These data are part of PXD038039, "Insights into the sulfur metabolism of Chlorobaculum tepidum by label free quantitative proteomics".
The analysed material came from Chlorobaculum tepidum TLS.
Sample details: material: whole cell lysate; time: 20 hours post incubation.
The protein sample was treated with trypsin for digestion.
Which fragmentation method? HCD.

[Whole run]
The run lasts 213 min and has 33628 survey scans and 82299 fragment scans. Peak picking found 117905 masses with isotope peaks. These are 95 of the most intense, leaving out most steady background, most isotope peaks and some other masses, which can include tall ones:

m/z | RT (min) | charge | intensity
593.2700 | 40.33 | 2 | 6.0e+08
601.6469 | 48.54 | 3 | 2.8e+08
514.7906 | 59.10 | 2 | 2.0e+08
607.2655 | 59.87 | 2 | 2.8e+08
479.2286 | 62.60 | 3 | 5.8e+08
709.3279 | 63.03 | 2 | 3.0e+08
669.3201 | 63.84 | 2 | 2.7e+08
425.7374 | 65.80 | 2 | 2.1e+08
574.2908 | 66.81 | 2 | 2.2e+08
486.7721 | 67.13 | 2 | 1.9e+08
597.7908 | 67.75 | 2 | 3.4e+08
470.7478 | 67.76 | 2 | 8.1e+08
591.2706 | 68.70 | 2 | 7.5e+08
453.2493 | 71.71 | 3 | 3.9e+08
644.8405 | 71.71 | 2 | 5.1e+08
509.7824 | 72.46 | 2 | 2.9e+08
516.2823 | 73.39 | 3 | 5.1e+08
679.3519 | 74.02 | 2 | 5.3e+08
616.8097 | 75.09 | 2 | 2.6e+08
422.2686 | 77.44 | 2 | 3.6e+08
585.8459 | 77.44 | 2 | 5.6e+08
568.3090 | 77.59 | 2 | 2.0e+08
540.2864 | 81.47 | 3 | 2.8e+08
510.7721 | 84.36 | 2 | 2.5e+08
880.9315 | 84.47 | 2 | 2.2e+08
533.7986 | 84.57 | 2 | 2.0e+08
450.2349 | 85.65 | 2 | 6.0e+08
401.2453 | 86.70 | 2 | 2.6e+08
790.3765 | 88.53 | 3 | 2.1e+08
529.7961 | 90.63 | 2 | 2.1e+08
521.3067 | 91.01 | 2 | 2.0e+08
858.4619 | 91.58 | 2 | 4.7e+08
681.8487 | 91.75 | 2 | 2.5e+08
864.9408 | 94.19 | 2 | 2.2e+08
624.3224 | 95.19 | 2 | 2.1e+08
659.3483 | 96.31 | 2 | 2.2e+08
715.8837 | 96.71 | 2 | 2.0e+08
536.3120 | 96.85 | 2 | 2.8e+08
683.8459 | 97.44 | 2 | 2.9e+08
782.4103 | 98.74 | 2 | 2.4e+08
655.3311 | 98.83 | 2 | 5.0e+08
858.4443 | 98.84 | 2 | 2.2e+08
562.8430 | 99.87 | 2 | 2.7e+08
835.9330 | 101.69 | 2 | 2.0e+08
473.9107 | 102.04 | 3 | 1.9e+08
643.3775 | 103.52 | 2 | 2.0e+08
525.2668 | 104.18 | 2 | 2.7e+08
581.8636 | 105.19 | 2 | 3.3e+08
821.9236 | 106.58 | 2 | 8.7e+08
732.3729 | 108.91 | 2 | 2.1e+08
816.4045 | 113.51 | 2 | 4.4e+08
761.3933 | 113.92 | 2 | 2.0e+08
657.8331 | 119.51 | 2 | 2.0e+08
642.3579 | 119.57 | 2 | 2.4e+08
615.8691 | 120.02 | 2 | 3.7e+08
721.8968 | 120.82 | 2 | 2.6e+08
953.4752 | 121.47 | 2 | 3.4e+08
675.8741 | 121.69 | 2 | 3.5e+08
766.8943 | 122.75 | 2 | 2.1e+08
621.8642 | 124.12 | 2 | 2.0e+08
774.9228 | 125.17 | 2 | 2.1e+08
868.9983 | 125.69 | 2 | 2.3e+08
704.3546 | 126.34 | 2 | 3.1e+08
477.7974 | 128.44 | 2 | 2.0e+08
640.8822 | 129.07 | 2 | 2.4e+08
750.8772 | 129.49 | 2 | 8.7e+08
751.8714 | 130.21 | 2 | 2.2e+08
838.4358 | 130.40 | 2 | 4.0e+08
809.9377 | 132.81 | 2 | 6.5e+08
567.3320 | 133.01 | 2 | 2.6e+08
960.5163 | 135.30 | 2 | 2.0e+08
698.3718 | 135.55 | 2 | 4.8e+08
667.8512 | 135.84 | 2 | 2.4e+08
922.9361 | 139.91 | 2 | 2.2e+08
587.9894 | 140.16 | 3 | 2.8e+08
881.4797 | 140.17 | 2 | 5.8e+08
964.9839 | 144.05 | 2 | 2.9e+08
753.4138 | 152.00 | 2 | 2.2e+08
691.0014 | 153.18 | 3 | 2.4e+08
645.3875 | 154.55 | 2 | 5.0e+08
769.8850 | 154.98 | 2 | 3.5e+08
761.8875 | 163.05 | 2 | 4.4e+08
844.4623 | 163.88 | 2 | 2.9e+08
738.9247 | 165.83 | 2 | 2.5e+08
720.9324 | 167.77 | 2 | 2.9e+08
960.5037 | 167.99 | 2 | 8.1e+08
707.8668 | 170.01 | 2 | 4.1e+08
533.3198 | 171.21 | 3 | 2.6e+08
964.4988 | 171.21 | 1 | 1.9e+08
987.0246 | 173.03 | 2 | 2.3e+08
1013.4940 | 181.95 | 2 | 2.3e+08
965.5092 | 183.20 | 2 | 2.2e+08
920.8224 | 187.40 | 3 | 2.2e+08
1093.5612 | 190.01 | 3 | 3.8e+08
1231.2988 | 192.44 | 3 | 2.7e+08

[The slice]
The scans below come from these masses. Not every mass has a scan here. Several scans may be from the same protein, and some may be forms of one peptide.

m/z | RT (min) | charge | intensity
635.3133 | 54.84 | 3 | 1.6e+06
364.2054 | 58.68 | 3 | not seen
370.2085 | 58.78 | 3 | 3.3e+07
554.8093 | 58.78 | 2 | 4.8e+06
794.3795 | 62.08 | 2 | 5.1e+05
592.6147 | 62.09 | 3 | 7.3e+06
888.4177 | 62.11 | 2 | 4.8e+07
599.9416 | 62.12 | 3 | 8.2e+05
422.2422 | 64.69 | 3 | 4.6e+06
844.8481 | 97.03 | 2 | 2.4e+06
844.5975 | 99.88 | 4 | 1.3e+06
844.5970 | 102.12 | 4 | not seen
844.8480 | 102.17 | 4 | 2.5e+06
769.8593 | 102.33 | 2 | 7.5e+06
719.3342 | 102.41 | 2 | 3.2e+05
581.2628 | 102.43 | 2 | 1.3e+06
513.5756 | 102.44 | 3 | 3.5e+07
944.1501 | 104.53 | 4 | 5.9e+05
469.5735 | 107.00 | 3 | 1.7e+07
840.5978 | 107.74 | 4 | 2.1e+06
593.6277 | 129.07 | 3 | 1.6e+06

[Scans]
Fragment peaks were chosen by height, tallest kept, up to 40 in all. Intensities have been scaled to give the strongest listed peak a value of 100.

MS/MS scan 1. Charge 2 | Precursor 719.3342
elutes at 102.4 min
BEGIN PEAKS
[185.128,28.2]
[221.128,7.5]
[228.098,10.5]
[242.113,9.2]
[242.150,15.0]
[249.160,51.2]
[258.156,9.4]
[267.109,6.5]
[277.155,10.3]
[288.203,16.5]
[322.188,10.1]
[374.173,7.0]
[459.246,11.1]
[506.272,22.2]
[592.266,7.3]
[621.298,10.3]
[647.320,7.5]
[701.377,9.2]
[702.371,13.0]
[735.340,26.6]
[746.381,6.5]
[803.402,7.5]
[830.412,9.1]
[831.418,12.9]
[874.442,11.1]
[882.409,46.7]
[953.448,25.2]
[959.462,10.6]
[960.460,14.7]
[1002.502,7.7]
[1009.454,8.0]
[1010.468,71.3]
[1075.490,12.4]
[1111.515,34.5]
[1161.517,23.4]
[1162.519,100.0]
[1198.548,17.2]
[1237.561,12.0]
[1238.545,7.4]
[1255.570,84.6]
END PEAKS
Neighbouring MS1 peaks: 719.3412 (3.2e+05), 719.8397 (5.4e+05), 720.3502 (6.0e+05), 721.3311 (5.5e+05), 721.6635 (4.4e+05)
Peaks accounted for: {"y2": 322.188, "y3": 459.246, "y5": 701.377, "y6": 830.412, "y7": 959.462, "y9": 1161.517, "b2": 277.155, "a2": 249.160}
Ranking:
  YLSDEELEHFR - high, 90%

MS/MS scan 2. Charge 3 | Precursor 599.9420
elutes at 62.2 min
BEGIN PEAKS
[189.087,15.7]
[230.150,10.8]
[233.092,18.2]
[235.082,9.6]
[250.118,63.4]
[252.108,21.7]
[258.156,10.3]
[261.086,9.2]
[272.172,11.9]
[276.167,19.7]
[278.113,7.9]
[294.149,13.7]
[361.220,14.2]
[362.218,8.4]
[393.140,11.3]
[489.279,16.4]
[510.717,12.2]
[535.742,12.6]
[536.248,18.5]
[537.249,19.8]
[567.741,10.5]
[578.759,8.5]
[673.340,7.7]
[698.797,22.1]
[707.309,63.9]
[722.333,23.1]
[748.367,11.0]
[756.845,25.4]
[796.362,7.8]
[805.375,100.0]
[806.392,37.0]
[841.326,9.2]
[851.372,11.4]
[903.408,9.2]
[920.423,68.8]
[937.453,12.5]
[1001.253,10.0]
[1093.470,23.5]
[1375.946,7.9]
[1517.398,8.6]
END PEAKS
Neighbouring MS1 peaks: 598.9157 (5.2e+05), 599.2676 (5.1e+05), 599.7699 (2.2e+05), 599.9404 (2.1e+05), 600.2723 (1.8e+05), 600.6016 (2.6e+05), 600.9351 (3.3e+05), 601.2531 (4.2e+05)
Peaks accounted for: {"y2": 276.167, "y6": 722.333, "y7": 851.372, "y12 2+": 707.309, "y13 2+": 756.845, "y14 2+": 805.375, "y14 3+": 537.249, "b2": 189.087, "y2-H2O": 258.156, "y12-NH3 2+": 698.797, "y14-H2O 2+": 796.362}
Ranking:
  TSPVQESPVESTEETR, carrying a sodium ion in place of a proton (+21.982 Da) at an undetermined site - low, 40%

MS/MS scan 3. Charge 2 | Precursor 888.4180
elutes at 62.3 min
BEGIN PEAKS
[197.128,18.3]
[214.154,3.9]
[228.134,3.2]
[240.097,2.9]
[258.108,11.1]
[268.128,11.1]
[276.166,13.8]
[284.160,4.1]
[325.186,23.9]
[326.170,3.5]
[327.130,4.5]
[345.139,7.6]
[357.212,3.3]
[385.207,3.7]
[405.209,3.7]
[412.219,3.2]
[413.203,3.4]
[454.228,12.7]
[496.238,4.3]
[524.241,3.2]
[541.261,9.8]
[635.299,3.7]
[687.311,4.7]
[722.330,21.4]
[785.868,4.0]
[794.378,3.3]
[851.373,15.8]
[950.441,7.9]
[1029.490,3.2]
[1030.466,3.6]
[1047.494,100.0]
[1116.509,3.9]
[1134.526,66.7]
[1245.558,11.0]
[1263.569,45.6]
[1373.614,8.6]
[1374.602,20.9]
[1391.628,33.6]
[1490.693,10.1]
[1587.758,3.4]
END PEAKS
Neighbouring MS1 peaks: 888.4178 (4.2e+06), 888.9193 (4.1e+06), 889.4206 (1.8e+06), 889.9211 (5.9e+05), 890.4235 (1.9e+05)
Peaks accounted for: {"y2": 276.166, "y3": 405.209, "y5": 635.299, "y6": 722.330, "y7": 851.373, "y8": 950.441, "y9": 1047.494, "y10": 1134.526, "y11": 1263.569, "y12": 1391.628, "y13": 1490.693, "y14": 1587.758, "y14 2+": 794.378, "b4": 385.207, "y9-H2O": 1029.490, "y9-NH3": 1030.466, "y10-H2O": 1116.509, "y11-H2O": 1245.558, "y12-H2O": 1373.614, "y12-NH3": 1374.602, "y12-H2O 2+": 687.311, "y14-NH3 2+": 785.868, "b3-H2O": 268.128, "b5-NH3": 496.238, "a4": 357.212, "int PV": 197.128, "int VQ": 228.134, "int QE-H2O": 240.097, "int QE": 258.108, "int SPV": 284.160, "int PVQ": 325.186, "int PVE": 326.170, "int QES-H2O": 327.130, "int QES": 345.139, "int SPVQ": 412.219, "int ESPV": 413.203, "int PVQE": 454.228, "int PVQES": 541.261}
Ranking:
  TSPVQESPVESTEETR - very high, 99%

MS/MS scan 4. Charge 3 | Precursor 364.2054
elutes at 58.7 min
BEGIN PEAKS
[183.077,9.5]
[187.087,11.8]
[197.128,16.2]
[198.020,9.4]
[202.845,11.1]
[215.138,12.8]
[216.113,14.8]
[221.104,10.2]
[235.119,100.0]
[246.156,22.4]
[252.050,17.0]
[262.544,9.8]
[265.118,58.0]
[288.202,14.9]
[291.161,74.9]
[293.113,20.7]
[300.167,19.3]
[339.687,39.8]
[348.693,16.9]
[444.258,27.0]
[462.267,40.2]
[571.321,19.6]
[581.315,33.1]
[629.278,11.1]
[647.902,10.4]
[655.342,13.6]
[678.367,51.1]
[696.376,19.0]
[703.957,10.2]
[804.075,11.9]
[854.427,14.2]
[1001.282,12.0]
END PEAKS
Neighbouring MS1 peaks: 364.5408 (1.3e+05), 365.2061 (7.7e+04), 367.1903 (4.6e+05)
Peaks accounted for: no assignments
Ranking: not identified

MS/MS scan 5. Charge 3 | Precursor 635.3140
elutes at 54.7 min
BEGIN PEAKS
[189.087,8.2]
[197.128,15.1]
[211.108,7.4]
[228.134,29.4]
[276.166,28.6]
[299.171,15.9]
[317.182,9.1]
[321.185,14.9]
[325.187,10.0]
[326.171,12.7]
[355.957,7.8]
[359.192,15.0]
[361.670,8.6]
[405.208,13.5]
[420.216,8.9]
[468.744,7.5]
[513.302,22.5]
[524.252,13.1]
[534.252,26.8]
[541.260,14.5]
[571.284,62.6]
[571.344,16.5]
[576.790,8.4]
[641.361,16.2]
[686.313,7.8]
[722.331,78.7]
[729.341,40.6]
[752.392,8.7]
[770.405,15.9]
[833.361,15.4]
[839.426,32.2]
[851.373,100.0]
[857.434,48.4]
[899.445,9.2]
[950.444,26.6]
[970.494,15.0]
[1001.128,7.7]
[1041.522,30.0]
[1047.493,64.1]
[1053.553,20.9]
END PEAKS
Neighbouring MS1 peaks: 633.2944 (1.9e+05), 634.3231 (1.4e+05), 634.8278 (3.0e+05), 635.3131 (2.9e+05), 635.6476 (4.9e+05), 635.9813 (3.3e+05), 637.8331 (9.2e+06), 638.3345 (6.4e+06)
Against scan 3, the neutral mass is about 128.10 Da heavier. Recurring here: that scan's y2, y3, y6, y7, y8 and y9. Moved by the same mass: that scan's b4 to 513.302 (b5 here).
Peaks accounted for: {"y2": 276.166, "y3": 405.208, "y4": 534.252, "y6": 722.331, "y6 2+": 361.670, "y7": 851.373, "y8": 950.444, "y9": 1047.493, "y9 2+": 524.252, "b3": 317.182, "b5": 513.302, "b6": 641.361, "b6 2+": 321.185, "b7": 770.405, "b8": 857.434, "b10": 1053.553, "y7-H2O": 833.361, "b3-H2O": 299.171, "b7-H2O": 752.392, "b8-H2O": 839.426, "b8-H2O 2+": 420.216, "b9-H2O 2+": 468.744, "int TS": 189.087, "int PV": 197.128, "int PVQ": 325.187, "int PVE": 326.171, "int PVQES": 541.260}
Ranking:
  KTSPVQESPVESTEETR - very high, 99%
Probably mixed in: VQAAAVPDASPDK [z=2] - b2 228.134, y3 359.192, y7 729.341, y9 899.445, y11 1041.522

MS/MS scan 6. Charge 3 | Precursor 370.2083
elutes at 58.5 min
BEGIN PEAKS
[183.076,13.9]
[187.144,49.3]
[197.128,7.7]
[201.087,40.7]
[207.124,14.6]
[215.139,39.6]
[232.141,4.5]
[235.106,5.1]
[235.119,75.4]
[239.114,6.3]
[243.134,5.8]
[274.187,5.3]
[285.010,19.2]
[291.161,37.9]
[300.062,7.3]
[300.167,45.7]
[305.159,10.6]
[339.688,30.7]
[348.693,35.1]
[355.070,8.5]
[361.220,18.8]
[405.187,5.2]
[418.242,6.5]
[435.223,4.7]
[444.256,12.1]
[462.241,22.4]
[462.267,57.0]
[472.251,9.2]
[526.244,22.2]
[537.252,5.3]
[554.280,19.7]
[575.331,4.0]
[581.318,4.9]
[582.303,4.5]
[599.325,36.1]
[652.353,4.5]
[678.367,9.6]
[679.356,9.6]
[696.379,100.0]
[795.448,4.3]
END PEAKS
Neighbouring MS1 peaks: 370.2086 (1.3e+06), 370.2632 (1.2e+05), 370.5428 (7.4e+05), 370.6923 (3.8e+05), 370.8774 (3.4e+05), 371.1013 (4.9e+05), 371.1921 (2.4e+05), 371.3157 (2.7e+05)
Peaks accounted for: {"y2": 274.187, "y3": 361.220, "y4": 462.267, "y5": 599.325, "y5 2+": 300.167, "y6": 696.379, "y6 2+": 348.693, "y7": 795.448, "b2": 243.134, "y4-H2O": 444.256, "y5-H2O": 581.318, "y5-NH3": 582.303, "y5-H2O 2+": 291.161, "y6-H2O": 678.367, "y6-NH3": 679.356, "y6-H2O 2+": 339.688, "a2": 215.139, "int EA-H2O": 183.076, "int VP": 197.128, "int EA": 201.087, "int PH-CO": 207.124, "int PH": 235.119, "int HT": 239.114}
Ranking:
  LEAVPHTSVR - very high, 99%

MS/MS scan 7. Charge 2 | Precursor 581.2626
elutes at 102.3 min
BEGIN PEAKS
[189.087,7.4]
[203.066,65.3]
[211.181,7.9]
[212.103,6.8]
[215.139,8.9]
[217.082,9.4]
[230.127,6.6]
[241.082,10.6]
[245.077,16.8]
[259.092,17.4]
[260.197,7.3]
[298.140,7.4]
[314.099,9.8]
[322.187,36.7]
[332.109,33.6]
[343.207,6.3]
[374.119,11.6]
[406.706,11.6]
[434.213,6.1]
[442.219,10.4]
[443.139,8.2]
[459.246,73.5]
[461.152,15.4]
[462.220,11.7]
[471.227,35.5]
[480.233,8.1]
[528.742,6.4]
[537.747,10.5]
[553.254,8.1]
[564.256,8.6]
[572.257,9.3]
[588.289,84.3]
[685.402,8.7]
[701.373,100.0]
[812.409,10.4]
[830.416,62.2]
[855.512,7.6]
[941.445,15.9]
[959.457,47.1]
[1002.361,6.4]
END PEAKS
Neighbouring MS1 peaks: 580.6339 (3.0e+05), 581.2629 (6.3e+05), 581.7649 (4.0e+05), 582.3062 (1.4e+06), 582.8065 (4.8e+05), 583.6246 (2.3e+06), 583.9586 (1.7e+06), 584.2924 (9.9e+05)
Compared with scan 1, the neutral mass is about 276.14 Da lighter. Recurring here: scan 1's y2, y3, y5, y6 and y7.
Peaks accounted for: {"y2": 322.187, "y3": 459.246, "y4": 588.289, "y5": 701.373, "y6": 830.416, "y7": 959.457, "y7 2+": 480.233, "y8 2+": 537.747, "b2": 203.066, "b3": 332.109, "b4": 461.152, "y3-NH3": 442.219, "y6-H2O": 812.409, "y6-H2O 2+": 406.706, "y7-H2O": 941.445, "y7-H2O 2+": 471.227, "y8-H2O 2+": 528.742, "b3-H2O": 314.099, "b4-H2O": 443.139, "precursor-H2O 2+": 572.257, "int DE-CO": 217.082, "int EE-H2O": 241.082, "int DE": 245.077, "int EE": 259.092, "int DEE": 374.119}
Ranking:
  SDEELEHFR - very high, 99%

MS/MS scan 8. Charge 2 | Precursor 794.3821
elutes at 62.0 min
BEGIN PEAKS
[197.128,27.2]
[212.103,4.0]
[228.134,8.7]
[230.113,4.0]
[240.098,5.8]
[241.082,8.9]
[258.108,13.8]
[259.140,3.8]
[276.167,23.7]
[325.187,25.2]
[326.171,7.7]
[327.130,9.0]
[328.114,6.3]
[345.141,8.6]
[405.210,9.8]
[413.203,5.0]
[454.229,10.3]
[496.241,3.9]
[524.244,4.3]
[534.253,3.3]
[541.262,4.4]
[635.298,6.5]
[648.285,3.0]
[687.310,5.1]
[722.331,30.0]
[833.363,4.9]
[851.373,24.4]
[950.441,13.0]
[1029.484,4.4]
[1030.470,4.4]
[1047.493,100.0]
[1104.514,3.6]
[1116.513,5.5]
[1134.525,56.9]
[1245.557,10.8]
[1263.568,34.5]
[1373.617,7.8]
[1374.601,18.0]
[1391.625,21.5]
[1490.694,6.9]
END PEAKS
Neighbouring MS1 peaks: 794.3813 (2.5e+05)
Against scan 3, this peptide measures about 188.07 Da lighter. The two peak together, so the shorter may have broken off the longer in the ion source. The peaks in common include that scan's y6, y7, y8, y9, y10, y11, y12 and y13. Shifted by that mass: scan 3's b4 to 197.128 (b2 here).
Peaks accounted for: {"y2": 276.167, "y3": 405.210, "y4": 534.253, "y5": 635.298, "y6": 722.331, "y7": 851.373, "y8": 950.441, "y9": 1047.493, "y10": 1134.525, "y11": 1263.568, "y12": 1391.625, "y13": 1490.694, "b2": 197.128, "b3": 325.187, "b4": 454.229, "b5": 541.262, "y2-NH3": 259.140, "y7-H2O": 833.363, "y9-H2O": 1029.484, "y9-NH3": 1030.470, "y10-H2O": 1116.513, "y11-H2O": 1245.557, "y12-H2O": 1373.617, "y12-NH3": 1374.601, "y12-H2O 2+": 687.310, "int VQ": 228.134, "int QE-CO": 230.113, "int QE-H2O": 240.098, "int QE": 258.108, "int PVE": 326.171, "int QES-H2O": 327.130, "int QES": 345.141, "int ESPV": 413.203}
Ranking:
  PVQESPVESTEETR - very high, 99%

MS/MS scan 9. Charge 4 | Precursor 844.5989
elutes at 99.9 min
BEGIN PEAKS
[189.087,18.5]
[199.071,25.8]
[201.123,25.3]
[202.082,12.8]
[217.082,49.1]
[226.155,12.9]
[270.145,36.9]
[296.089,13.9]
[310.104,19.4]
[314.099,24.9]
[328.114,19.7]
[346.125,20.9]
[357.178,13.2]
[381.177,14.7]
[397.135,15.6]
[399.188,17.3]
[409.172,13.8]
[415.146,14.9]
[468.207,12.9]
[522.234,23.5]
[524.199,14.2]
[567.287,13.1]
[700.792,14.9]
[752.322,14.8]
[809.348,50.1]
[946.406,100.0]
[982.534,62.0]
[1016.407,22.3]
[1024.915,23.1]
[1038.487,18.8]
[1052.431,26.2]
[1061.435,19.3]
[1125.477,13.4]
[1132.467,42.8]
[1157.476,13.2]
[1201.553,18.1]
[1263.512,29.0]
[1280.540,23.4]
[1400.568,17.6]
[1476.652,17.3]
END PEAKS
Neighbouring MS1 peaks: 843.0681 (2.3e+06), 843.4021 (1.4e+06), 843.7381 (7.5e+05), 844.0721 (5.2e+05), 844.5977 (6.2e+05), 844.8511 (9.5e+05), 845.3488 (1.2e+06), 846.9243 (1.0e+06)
Peaks accounted for: {"y4": 522.234, "y6": 752.322, "y7": 809.348, "y8": 946.406, "y9": 1061.435, "y10": 1132.467, "y11": 1263.512, "y12": 1400.568, "y12 2+": 700.792, "b3-H2O": 270.145, "b4-H2O": 357.178, "int SEE-H2O": 328.114, "int SEE": 346.125}
Ranking:
  SSLSEESVEDSINSNYSM(+15.99)HMADHGTETMDR - high, 90%

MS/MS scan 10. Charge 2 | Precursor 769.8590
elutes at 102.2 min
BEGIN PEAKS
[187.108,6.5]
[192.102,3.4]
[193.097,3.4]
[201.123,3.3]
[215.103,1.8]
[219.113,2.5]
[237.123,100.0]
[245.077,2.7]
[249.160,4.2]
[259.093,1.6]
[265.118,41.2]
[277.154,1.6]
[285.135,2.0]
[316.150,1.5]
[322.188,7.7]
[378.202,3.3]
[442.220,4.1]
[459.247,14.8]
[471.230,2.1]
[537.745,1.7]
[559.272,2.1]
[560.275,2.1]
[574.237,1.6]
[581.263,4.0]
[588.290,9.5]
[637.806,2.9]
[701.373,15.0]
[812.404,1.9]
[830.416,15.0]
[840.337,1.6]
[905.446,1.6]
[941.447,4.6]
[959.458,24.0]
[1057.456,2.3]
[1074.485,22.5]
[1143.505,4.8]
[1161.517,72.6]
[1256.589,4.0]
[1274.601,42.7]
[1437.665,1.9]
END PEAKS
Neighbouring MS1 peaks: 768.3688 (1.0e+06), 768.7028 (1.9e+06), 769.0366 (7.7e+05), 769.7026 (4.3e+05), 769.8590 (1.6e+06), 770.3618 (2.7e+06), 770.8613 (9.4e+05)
Relative to scan 1, the neutral mass is about 101.05 Da heavier. Shared peaks include scan 1's y2, y3, y5, y6, y7 and y9. Moved by the same mass: that scan's b2 to 378.202 (b3 here).
Peaks accounted for: {"y2": 322.188, "y3": 459.247, "y4": 588.290, "y5": 701.373, "y6": 830.416, "y7": 959.458, "y8": 1074.485, "y8 2+": 537.745, "y9": 1161.517, "y9 2+": 581.263, "y10": 1274.601, "y10 2+": 637.806, "y11": 1437.665, "b2": 265.118, "b3": 378.202, "y3-NH3": 442.220, "y6-H2O": 812.404, "y7-H2O": 941.447, "y7-H2O 2+": 471.230, "y8-NH3": 1057.456, "y9-H2O": 1143.505, "y10-H2O": 1256.589, "a2": 237.123, "int LS": 201.123, "int DE": 245.077, "int YL-CO": 249.160, "int EE": 259.093, "int YL": 277.154, "int HF": 285.135, "int LSD": 316.150}
Ranking:
  TYLSDEELEHFR - very high, 99%

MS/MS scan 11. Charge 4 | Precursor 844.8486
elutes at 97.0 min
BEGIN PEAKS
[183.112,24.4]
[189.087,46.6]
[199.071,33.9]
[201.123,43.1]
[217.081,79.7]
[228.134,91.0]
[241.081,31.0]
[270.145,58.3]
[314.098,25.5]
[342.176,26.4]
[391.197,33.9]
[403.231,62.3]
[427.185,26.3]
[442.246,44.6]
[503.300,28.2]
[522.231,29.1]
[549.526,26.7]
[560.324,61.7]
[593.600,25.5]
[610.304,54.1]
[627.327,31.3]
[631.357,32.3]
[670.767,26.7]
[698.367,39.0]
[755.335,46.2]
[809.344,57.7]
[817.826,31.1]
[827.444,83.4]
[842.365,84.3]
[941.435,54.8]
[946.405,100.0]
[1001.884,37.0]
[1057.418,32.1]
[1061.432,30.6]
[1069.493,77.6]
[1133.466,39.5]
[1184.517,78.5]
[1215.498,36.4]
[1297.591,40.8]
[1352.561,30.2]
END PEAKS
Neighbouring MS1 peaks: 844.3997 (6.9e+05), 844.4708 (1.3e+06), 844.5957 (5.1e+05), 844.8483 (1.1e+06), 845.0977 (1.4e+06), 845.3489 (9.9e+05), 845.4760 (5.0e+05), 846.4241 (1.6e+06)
Peaks accounted for: {"y4": 522.231, "y7": 809.344, "y8": 946.405, "y9": 1061.432, "y14 2+": 817.826, "b22 2+": 1215.498, "y12-CH4SO": 1352.561, "b3-H2O": 270.145}
Ranking:
  SSLSEESVEDSINSNYSMHM(+15.99)ADHGTETMDR isolated at M+1 - very low, 30%
  SSLSEESVEDSINSNYSM(+15.99)HMADHGTETMDR isolated at M+1 - very low, 25%

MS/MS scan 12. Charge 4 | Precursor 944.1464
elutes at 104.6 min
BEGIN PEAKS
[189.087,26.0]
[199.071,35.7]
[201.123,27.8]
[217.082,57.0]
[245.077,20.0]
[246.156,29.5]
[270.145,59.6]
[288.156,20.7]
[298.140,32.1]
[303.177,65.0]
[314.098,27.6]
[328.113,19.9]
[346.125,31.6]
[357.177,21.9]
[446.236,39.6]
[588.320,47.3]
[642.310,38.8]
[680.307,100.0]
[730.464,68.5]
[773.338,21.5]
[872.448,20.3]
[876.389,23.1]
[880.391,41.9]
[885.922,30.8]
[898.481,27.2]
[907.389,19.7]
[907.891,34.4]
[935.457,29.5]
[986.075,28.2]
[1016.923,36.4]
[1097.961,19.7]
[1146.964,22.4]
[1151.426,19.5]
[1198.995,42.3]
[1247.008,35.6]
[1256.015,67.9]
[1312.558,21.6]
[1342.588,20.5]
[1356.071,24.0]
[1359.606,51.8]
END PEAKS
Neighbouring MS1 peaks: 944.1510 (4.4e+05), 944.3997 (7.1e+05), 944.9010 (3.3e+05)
Peaks accounted for: {"y2": 303.177, "y4": 588.320, "y11": 1359.606, "y11 2+": 680.307, "y13 2+": 773.338, "y15 2+": 907.389, "y18 2+": 1097.961, "y20 2+": 1198.995, "y21 2+": 1256.015, "y22 2+": 1312.558, "y23 2+": 1356.071, "b3": 288.156, "y11-NH3": 1342.588, "y19-NH3 2+": 1146.964, "y21-H2O 2+": 1247.008, "b3-H2O": 270.145, "b4-H2O": 357.177, "int SE-CO": 189.087, "int SE-H2O": 199.071, "int SL": 201.123, "int SE": 217.082, "int ED": 245.077, "int SEE-H2O": 328.113, "int SEE": 346.125, "y15 2+ iso1": 907.891}
Ranking:
  SSLSEESVEDSINSN(+0.98)YSMHMADHGTETMDREQR - moderate, 65%
  SSLSEESVEDSIN(+0.98)SNYSMHMADHGTETMDREQR - very low, 15%

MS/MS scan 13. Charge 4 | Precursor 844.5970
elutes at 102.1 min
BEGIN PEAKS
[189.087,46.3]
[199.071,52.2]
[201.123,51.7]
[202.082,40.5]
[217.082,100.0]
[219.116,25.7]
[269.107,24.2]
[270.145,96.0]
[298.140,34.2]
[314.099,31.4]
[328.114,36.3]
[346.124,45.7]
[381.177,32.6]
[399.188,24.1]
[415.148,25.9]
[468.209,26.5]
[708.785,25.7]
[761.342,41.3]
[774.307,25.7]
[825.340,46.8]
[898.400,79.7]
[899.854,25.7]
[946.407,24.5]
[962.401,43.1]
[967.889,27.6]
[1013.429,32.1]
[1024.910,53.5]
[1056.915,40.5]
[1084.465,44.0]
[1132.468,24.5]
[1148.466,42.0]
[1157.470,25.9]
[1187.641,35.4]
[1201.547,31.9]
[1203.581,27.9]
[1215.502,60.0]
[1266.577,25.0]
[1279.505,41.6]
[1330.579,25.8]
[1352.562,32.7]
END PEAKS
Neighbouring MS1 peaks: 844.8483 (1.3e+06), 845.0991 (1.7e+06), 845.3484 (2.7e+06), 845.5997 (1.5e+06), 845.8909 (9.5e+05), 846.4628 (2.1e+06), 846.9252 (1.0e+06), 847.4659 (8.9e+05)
Peaks accounted for: {"y7": 825.340, "y8": 962.401, "y10": 1148.466, "y11": 1279.505, "y12 2+": 708.785, "y13 2+": 774.307, "y18 2+": 1056.915, "y7-CH4SO": 761.342, "y8-CH4SO": 898.400, "y9-CH4SO": 1013.429, "y10-CH4SO": 1084.465, "y11-CH4SO": 1215.502, "y12-CH4SO": 1352.562, "y18-CH4SO 2+": 1024.910, "b3-H2O": 270.145, "b11-H2O": 1132.468, "int SEE-H2O": 328.114, "int SEE": 346.124}
Ranking:
  SSLSEESVEDSINSNYSMHMADHGTETM(+15.99)DR - low, 60%

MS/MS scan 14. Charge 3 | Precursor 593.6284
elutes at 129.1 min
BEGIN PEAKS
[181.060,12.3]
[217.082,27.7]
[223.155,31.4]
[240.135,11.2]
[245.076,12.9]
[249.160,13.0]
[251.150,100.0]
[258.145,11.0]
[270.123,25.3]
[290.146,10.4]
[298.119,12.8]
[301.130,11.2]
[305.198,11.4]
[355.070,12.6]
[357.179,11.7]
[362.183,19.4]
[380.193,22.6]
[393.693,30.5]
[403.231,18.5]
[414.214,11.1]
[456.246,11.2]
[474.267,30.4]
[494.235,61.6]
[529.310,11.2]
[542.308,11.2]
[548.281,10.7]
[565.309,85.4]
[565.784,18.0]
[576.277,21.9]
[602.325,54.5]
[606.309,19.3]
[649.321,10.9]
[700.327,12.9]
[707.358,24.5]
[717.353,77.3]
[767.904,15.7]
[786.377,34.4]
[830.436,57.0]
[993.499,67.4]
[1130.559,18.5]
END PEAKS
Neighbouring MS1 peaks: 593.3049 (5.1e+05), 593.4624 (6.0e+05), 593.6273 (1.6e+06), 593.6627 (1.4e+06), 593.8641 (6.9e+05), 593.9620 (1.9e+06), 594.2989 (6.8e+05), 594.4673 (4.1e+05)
Peaks accounted for: {"y2": 290.146, "y3": 403.231, "y4": 474.267, "y5": 602.325, "y6": 717.353, "y7": 830.436, "y8": 993.499, "y9": 1130.559, "y9 2+": 565.784, "y12 2+": 767.904, "b2": 245.076, "b5": 649.321, "b6": 786.377, "b6 2+": 393.693, "y6-NH3": 700.327, "a2": 217.082, "int LH-CO": 223.155, "int EK-H2O": 240.135, "int LH": 251.150, "int EK": 258.145, "int HY": 301.130, "int IDQ": 357.179, "int YLH": 414.214, "int KYLH": 542.308}
Ranking:
  DEKYLHYIDQALDR - very high, 99%

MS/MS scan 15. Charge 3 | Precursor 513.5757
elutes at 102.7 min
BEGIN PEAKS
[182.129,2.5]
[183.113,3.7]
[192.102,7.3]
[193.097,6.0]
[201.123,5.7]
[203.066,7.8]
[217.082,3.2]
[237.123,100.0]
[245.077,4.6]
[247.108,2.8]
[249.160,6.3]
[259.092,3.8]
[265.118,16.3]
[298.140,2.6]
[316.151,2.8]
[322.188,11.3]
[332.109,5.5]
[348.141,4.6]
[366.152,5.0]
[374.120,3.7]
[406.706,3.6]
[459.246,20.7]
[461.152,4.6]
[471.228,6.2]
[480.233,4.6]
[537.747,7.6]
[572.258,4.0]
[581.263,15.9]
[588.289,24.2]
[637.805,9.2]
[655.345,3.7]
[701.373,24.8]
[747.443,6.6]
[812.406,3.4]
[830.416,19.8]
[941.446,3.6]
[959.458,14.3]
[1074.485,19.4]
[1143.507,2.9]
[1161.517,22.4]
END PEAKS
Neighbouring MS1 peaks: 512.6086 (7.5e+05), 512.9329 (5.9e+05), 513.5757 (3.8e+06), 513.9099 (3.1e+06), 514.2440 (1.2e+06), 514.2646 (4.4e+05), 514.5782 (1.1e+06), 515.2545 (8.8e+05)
Same neutral mass as scan 10, in a different charge state. Shared peaks include scan 10's y5, y6, y7, y8, y8 2+, y9, y9 2+ and y10 2+.
Peaks accounted for: {"y2": 322.188, "y3": 459.246, "y4": 588.289, "y5": 701.373, "y6": 830.416, "y7": 959.458, "y7 2+": 480.233, "y8": 1074.485, "y8 2+": 537.747, "y9": 1161.517, "y9 2+": 581.263, "y10 2+": 637.805, "b2": 265.118, "y6-H2O": 812.406, "y6-H2O 2+": 406.706, "y7-H2O": 941.446, "y7-H2O 2+": 471.228, "y9-H2O": 1143.507, "y9-H2O 2+": 572.258, "b2-H2O": 247.108, "a2": 237.123, "int LS-H2O": 183.113, "int LS": 201.123, "int SD": 203.066, "int DE-CO": 217.082, "int DE": 245.077, "int EE": 259.092, "int LSD-H2O": 298.140, "int LSD": 316.151, "int SDE": 332.109, "int DEE": 374.120, "int SDEE": 461.152}
Ranking:
  TYLSDEELEHFR - very high, 99%

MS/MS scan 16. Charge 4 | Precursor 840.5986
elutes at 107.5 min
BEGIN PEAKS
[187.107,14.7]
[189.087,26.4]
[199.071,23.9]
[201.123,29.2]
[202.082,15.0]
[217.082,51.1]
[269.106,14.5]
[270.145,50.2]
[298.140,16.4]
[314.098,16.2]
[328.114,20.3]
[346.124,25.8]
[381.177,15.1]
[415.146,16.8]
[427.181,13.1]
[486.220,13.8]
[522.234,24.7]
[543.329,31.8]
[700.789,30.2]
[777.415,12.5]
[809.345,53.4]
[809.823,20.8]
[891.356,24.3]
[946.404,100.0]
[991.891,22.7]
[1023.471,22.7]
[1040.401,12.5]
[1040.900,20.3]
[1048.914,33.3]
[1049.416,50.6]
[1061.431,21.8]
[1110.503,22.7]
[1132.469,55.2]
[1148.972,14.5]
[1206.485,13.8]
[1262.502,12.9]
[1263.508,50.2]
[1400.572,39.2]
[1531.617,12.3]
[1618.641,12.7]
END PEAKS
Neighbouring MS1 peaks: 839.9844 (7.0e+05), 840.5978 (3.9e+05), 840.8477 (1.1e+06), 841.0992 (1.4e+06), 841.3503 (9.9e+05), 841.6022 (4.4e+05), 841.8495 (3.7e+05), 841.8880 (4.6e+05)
Against scan 9, the neutral mass is about 16.00 Da lighter. Recurring here: that scan's y4, y7, y8, y9, y10, y11, y12 and y12 2+.
Peaks accounted for: {"y4": 522.234, "y7": 809.345, "y8": 946.404, "y9": 1061.431, "y10": 1132.469, "y11": 1263.508, "y12": 1400.572, "y12 2+": 700.789, "y13": 1531.617, "y14": 1618.641, "y14 2+": 809.823, "y15 2+": 891.356, "y17 2+": 991.891, "y18 2+": 1048.914, "y20 2+": 1148.972, "y21 2+": 1206.485, "y18-NH3 2+": 1040.401, "y22-NH3 2+": 1262.502, "b3-H2O": 270.145, "b5-H2O": 486.220, "int SV": 187.107, "int SE-CO": 189.087, "int SE-H2O": 199.071, "int SL": 201.123, "int NS": 202.082, "int SE": 217.082, "int MH": 269.106, "int SEE-H2O": 328.114, "int SEE": 346.124, "y18-NH3 2+ iso1": 1040.900, "y18 2+ iso1": 1049.416}
Ranking:
  SSLSEESVEDSINSNYSMHMADHGTETMDR - high, 90%

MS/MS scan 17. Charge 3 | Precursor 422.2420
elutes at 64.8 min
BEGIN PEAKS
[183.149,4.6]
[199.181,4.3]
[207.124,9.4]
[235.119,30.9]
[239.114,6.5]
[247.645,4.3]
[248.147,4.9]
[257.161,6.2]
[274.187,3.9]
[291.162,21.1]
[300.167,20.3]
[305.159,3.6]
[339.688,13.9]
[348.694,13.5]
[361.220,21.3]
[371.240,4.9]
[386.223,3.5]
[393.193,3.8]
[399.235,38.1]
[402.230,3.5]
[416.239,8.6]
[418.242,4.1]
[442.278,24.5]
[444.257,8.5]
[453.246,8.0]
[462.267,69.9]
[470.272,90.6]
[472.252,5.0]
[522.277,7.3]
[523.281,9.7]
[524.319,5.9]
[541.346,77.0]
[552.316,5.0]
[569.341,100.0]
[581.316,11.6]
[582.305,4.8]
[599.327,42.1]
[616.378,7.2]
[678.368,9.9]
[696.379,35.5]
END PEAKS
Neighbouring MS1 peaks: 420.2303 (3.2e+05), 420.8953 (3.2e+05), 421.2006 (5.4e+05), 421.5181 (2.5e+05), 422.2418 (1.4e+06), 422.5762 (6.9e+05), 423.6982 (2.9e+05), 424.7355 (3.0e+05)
Relative to scan 6, the neutral mass is about 156.10 Da heavier. Shared peaks include that scan's y2, y3, y4, y5, y5 2+, y6 and y6 2+. Shifted by that mass: scan 6's b2 to 399.235 (b3 here).
Peaks accounted for: {"y2": 274.187, "y3": 361.220, "y4": 462.267, "y5": 599.327, "y5 2+": 300.167, "y6": 696.379, "y6 2+": 348.694, "b3": 399.235, "b4": 470.272, "b5": 569.341, "b7 2+": 402.230, "y2-NH3": 257.161, "y4-H2O": 444.257, "y5-H2O": 581.316, "y5-NH3": 582.305, "y5-H2O 2+": 291.162, "y6-H2O": 678.368, "y6-H2O 2+": 339.688, "b4-NH3": 453.246, "b5-NH3": 552.316, "a3": 371.240, "a4": 442.278, "a5": 541.346, "precursor-H2O 3+": 416.239, "int PH-CO": 207.124, "int PH": 235.119, "int HT": 239.114}
Ranking:
  RLEAVPHTSVR - very high, 99%

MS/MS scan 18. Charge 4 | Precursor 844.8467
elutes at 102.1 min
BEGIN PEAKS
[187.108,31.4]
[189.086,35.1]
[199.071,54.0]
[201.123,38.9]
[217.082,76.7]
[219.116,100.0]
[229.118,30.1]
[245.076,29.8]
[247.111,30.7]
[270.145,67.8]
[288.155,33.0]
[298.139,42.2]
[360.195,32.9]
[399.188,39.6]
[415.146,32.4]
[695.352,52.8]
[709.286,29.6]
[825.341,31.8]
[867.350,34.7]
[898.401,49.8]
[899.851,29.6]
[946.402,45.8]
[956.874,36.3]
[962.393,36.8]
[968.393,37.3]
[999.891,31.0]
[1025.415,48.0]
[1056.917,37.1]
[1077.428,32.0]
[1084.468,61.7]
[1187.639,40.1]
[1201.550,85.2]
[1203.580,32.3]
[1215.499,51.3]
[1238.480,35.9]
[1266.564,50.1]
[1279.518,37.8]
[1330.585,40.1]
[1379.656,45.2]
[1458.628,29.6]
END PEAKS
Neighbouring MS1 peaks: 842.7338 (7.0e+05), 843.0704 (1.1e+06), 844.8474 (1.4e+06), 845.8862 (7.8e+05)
Peaks accounted for: {"y7": 825.341, "y8": 962.393, "y9": 1077.428, "y11": 1279.518, "y17 2+": 999.891, "y18 2+": 1056.917, "b3": 288.155, "y8-CH4SO": 898.401, "y10-CH4SO": 1084.468, "y11-CH4SO": 1215.499, "b3-H2O": 270.145}
Ranking:
  SSLSEESVEDSINSNYSMHMADHGTETM(+15.99)DR isolated at M+1 - low, 60%

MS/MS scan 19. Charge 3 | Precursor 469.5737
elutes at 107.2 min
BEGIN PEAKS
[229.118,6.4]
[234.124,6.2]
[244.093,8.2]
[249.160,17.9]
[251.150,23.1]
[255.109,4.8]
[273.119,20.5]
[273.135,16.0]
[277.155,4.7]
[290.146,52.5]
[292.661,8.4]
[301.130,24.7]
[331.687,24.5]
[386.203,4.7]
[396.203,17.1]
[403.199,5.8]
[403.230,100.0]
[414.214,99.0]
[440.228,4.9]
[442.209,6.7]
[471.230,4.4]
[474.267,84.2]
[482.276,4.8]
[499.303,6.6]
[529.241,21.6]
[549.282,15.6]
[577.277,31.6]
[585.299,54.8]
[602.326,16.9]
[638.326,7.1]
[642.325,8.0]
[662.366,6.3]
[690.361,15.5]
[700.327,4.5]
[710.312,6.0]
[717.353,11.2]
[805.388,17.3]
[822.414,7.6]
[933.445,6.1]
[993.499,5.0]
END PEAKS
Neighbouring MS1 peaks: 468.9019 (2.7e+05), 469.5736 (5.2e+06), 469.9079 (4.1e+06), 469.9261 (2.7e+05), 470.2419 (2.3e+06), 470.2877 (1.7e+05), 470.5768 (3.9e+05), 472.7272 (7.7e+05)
Against scan 14, the neutral mass is about 372.16 Da lighter. Recurring here: that scan's y2, y3, y4, y5, y6 and y8. Shifted by that mass: that scan's b5 to 277.155 (b2 here), b6 to 414.214 (b3 here).
Peaks accounted for: {"y2": 290.146, "y3": 403.230, "y4": 474.267, "y5": 602.326, "y6": 717.353, "y8": 993.499, "b2": 277.155, "b3": 414.214, "b4": 577.277, "b5": 690.361, "b6": 805.388, "b6 2+": 403.199, "b7": 933.445, "y2-NH3": 273.119, "y3-NH3": 386.203, "y5-NH3": 585.299, "y5-H2O 2+": 292.661, "y6-NH3": 700.327, "b3-H2O": 396.203, "a2": 249.160, "a4": 549.282, "a5": 662.366, "int ID": 229.118, "int DQ": 244.093, "int LH": 251.150, "int HY-CO": 273.135, "int HY": 301.130, "int HYID": 529.241}
Ranking:
  YLHYIDQALDR - very high, 99%

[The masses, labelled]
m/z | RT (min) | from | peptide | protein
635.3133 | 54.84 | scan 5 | KTSPVQESPVESTEETR | DnaK suppressor protein, putative (Q8KFL4)
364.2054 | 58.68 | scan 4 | no label | -
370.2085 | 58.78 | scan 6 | LEAVPHTSVR | DnaK suppressor protein, putative (Q8KFL4)
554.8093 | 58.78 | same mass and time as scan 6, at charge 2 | LEAVPHTSVR | DnaK suppressor protein, putative (Q8KFL4)
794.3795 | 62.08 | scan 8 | PVQESPVESTEETR | DnaK suppressor protein, putative (Q8KFL4)
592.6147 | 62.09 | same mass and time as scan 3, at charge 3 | TSPVQESPVESTEETR | DnaK suppressor protein, putative (Q8KFL4)
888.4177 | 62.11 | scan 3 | TSPVQESPVESTEETR | DnaK suppressor protein, putative (Q8KFL4)
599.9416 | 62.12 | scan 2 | TSPVQESPVESTEETR plus a sodium ion in place of a proton (+21.982 Da), site not determined (only a guess) | DnaK suppressor protein, putative (Q8KFL4), if the peptide is right
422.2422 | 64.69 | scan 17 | RLEAVPHTSVR | DnaK suppressor protein, putative (Q8KFL4)
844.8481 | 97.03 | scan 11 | SSLSEESVEDSINSNYSMHM(+15.99)ADHGTETMDR isolated at M+1 (only a guess) | DnaK suppressor protein, putative (Q8KFL4), if the peptide is right
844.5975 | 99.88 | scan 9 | SSLSEESVEDSINSNYSM(+15.99)HMADHGTETMDR | DnaK suppressor protein, putative (Q8KFL4)
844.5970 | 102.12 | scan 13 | SSLSEESVEDSINSNYSMHMADHGTETM(+15.99)DR (uncertain) | DnaK suppressor protein, putative (Q8KFL4), if the peptide is right
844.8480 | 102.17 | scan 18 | SSLSEESVEDSINSNYSMHMADHGTETM(+15.99)DR isolated at M+1 (uncertain) | DnaK suppressor protein, putative (Q8KFL4), if the peptide is right
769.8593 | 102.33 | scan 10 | TYLSDEELEHFR | DnaK suppressor protein, putative (Q8KFL4)
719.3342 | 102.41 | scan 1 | YLSDEELEHFR | DnaK suppressor protein, putative (Q8KFL4)
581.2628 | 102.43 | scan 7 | SDEELEHFR | DnaK suppressor protein, putative (Q8KFL4)
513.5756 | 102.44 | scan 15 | TYLSDEELEHFR | DnaK suppressor protein, putative (Q8KFL4)
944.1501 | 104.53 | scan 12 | SSLSEESVEDSINSN(+0.98)YSMHMADHGTETMDREQR (site uncertain) | DnaK suppressor protein, putative (Q8KFL4)
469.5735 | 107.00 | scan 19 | YLHYIDQALDR | DnaK suppressor protein, putative (Q8KFL4)
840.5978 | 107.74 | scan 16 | SSLSEESVEDSINSNYSMHMADHGTETMDR | DnaK suppressor protein, putative (Q8KFL4)
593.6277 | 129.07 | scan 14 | DEKYLHYIDQALDR | DnaK suppressor protein, putative (Q8KFL4)

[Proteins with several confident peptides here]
- Scans 1, 3, 5, 6, 7, 8, 9, 10, 12, 14, 15, 16, 17 and 19: 12 peptides of DnaK suppressor protein, putative (CT0312, Q8KFL4). These scans cover residues 7-23, 27-38, 57-89, 96-109 and 129-139 of its 147 residues. Scans 2, 11, 13 and 18 may belong here too.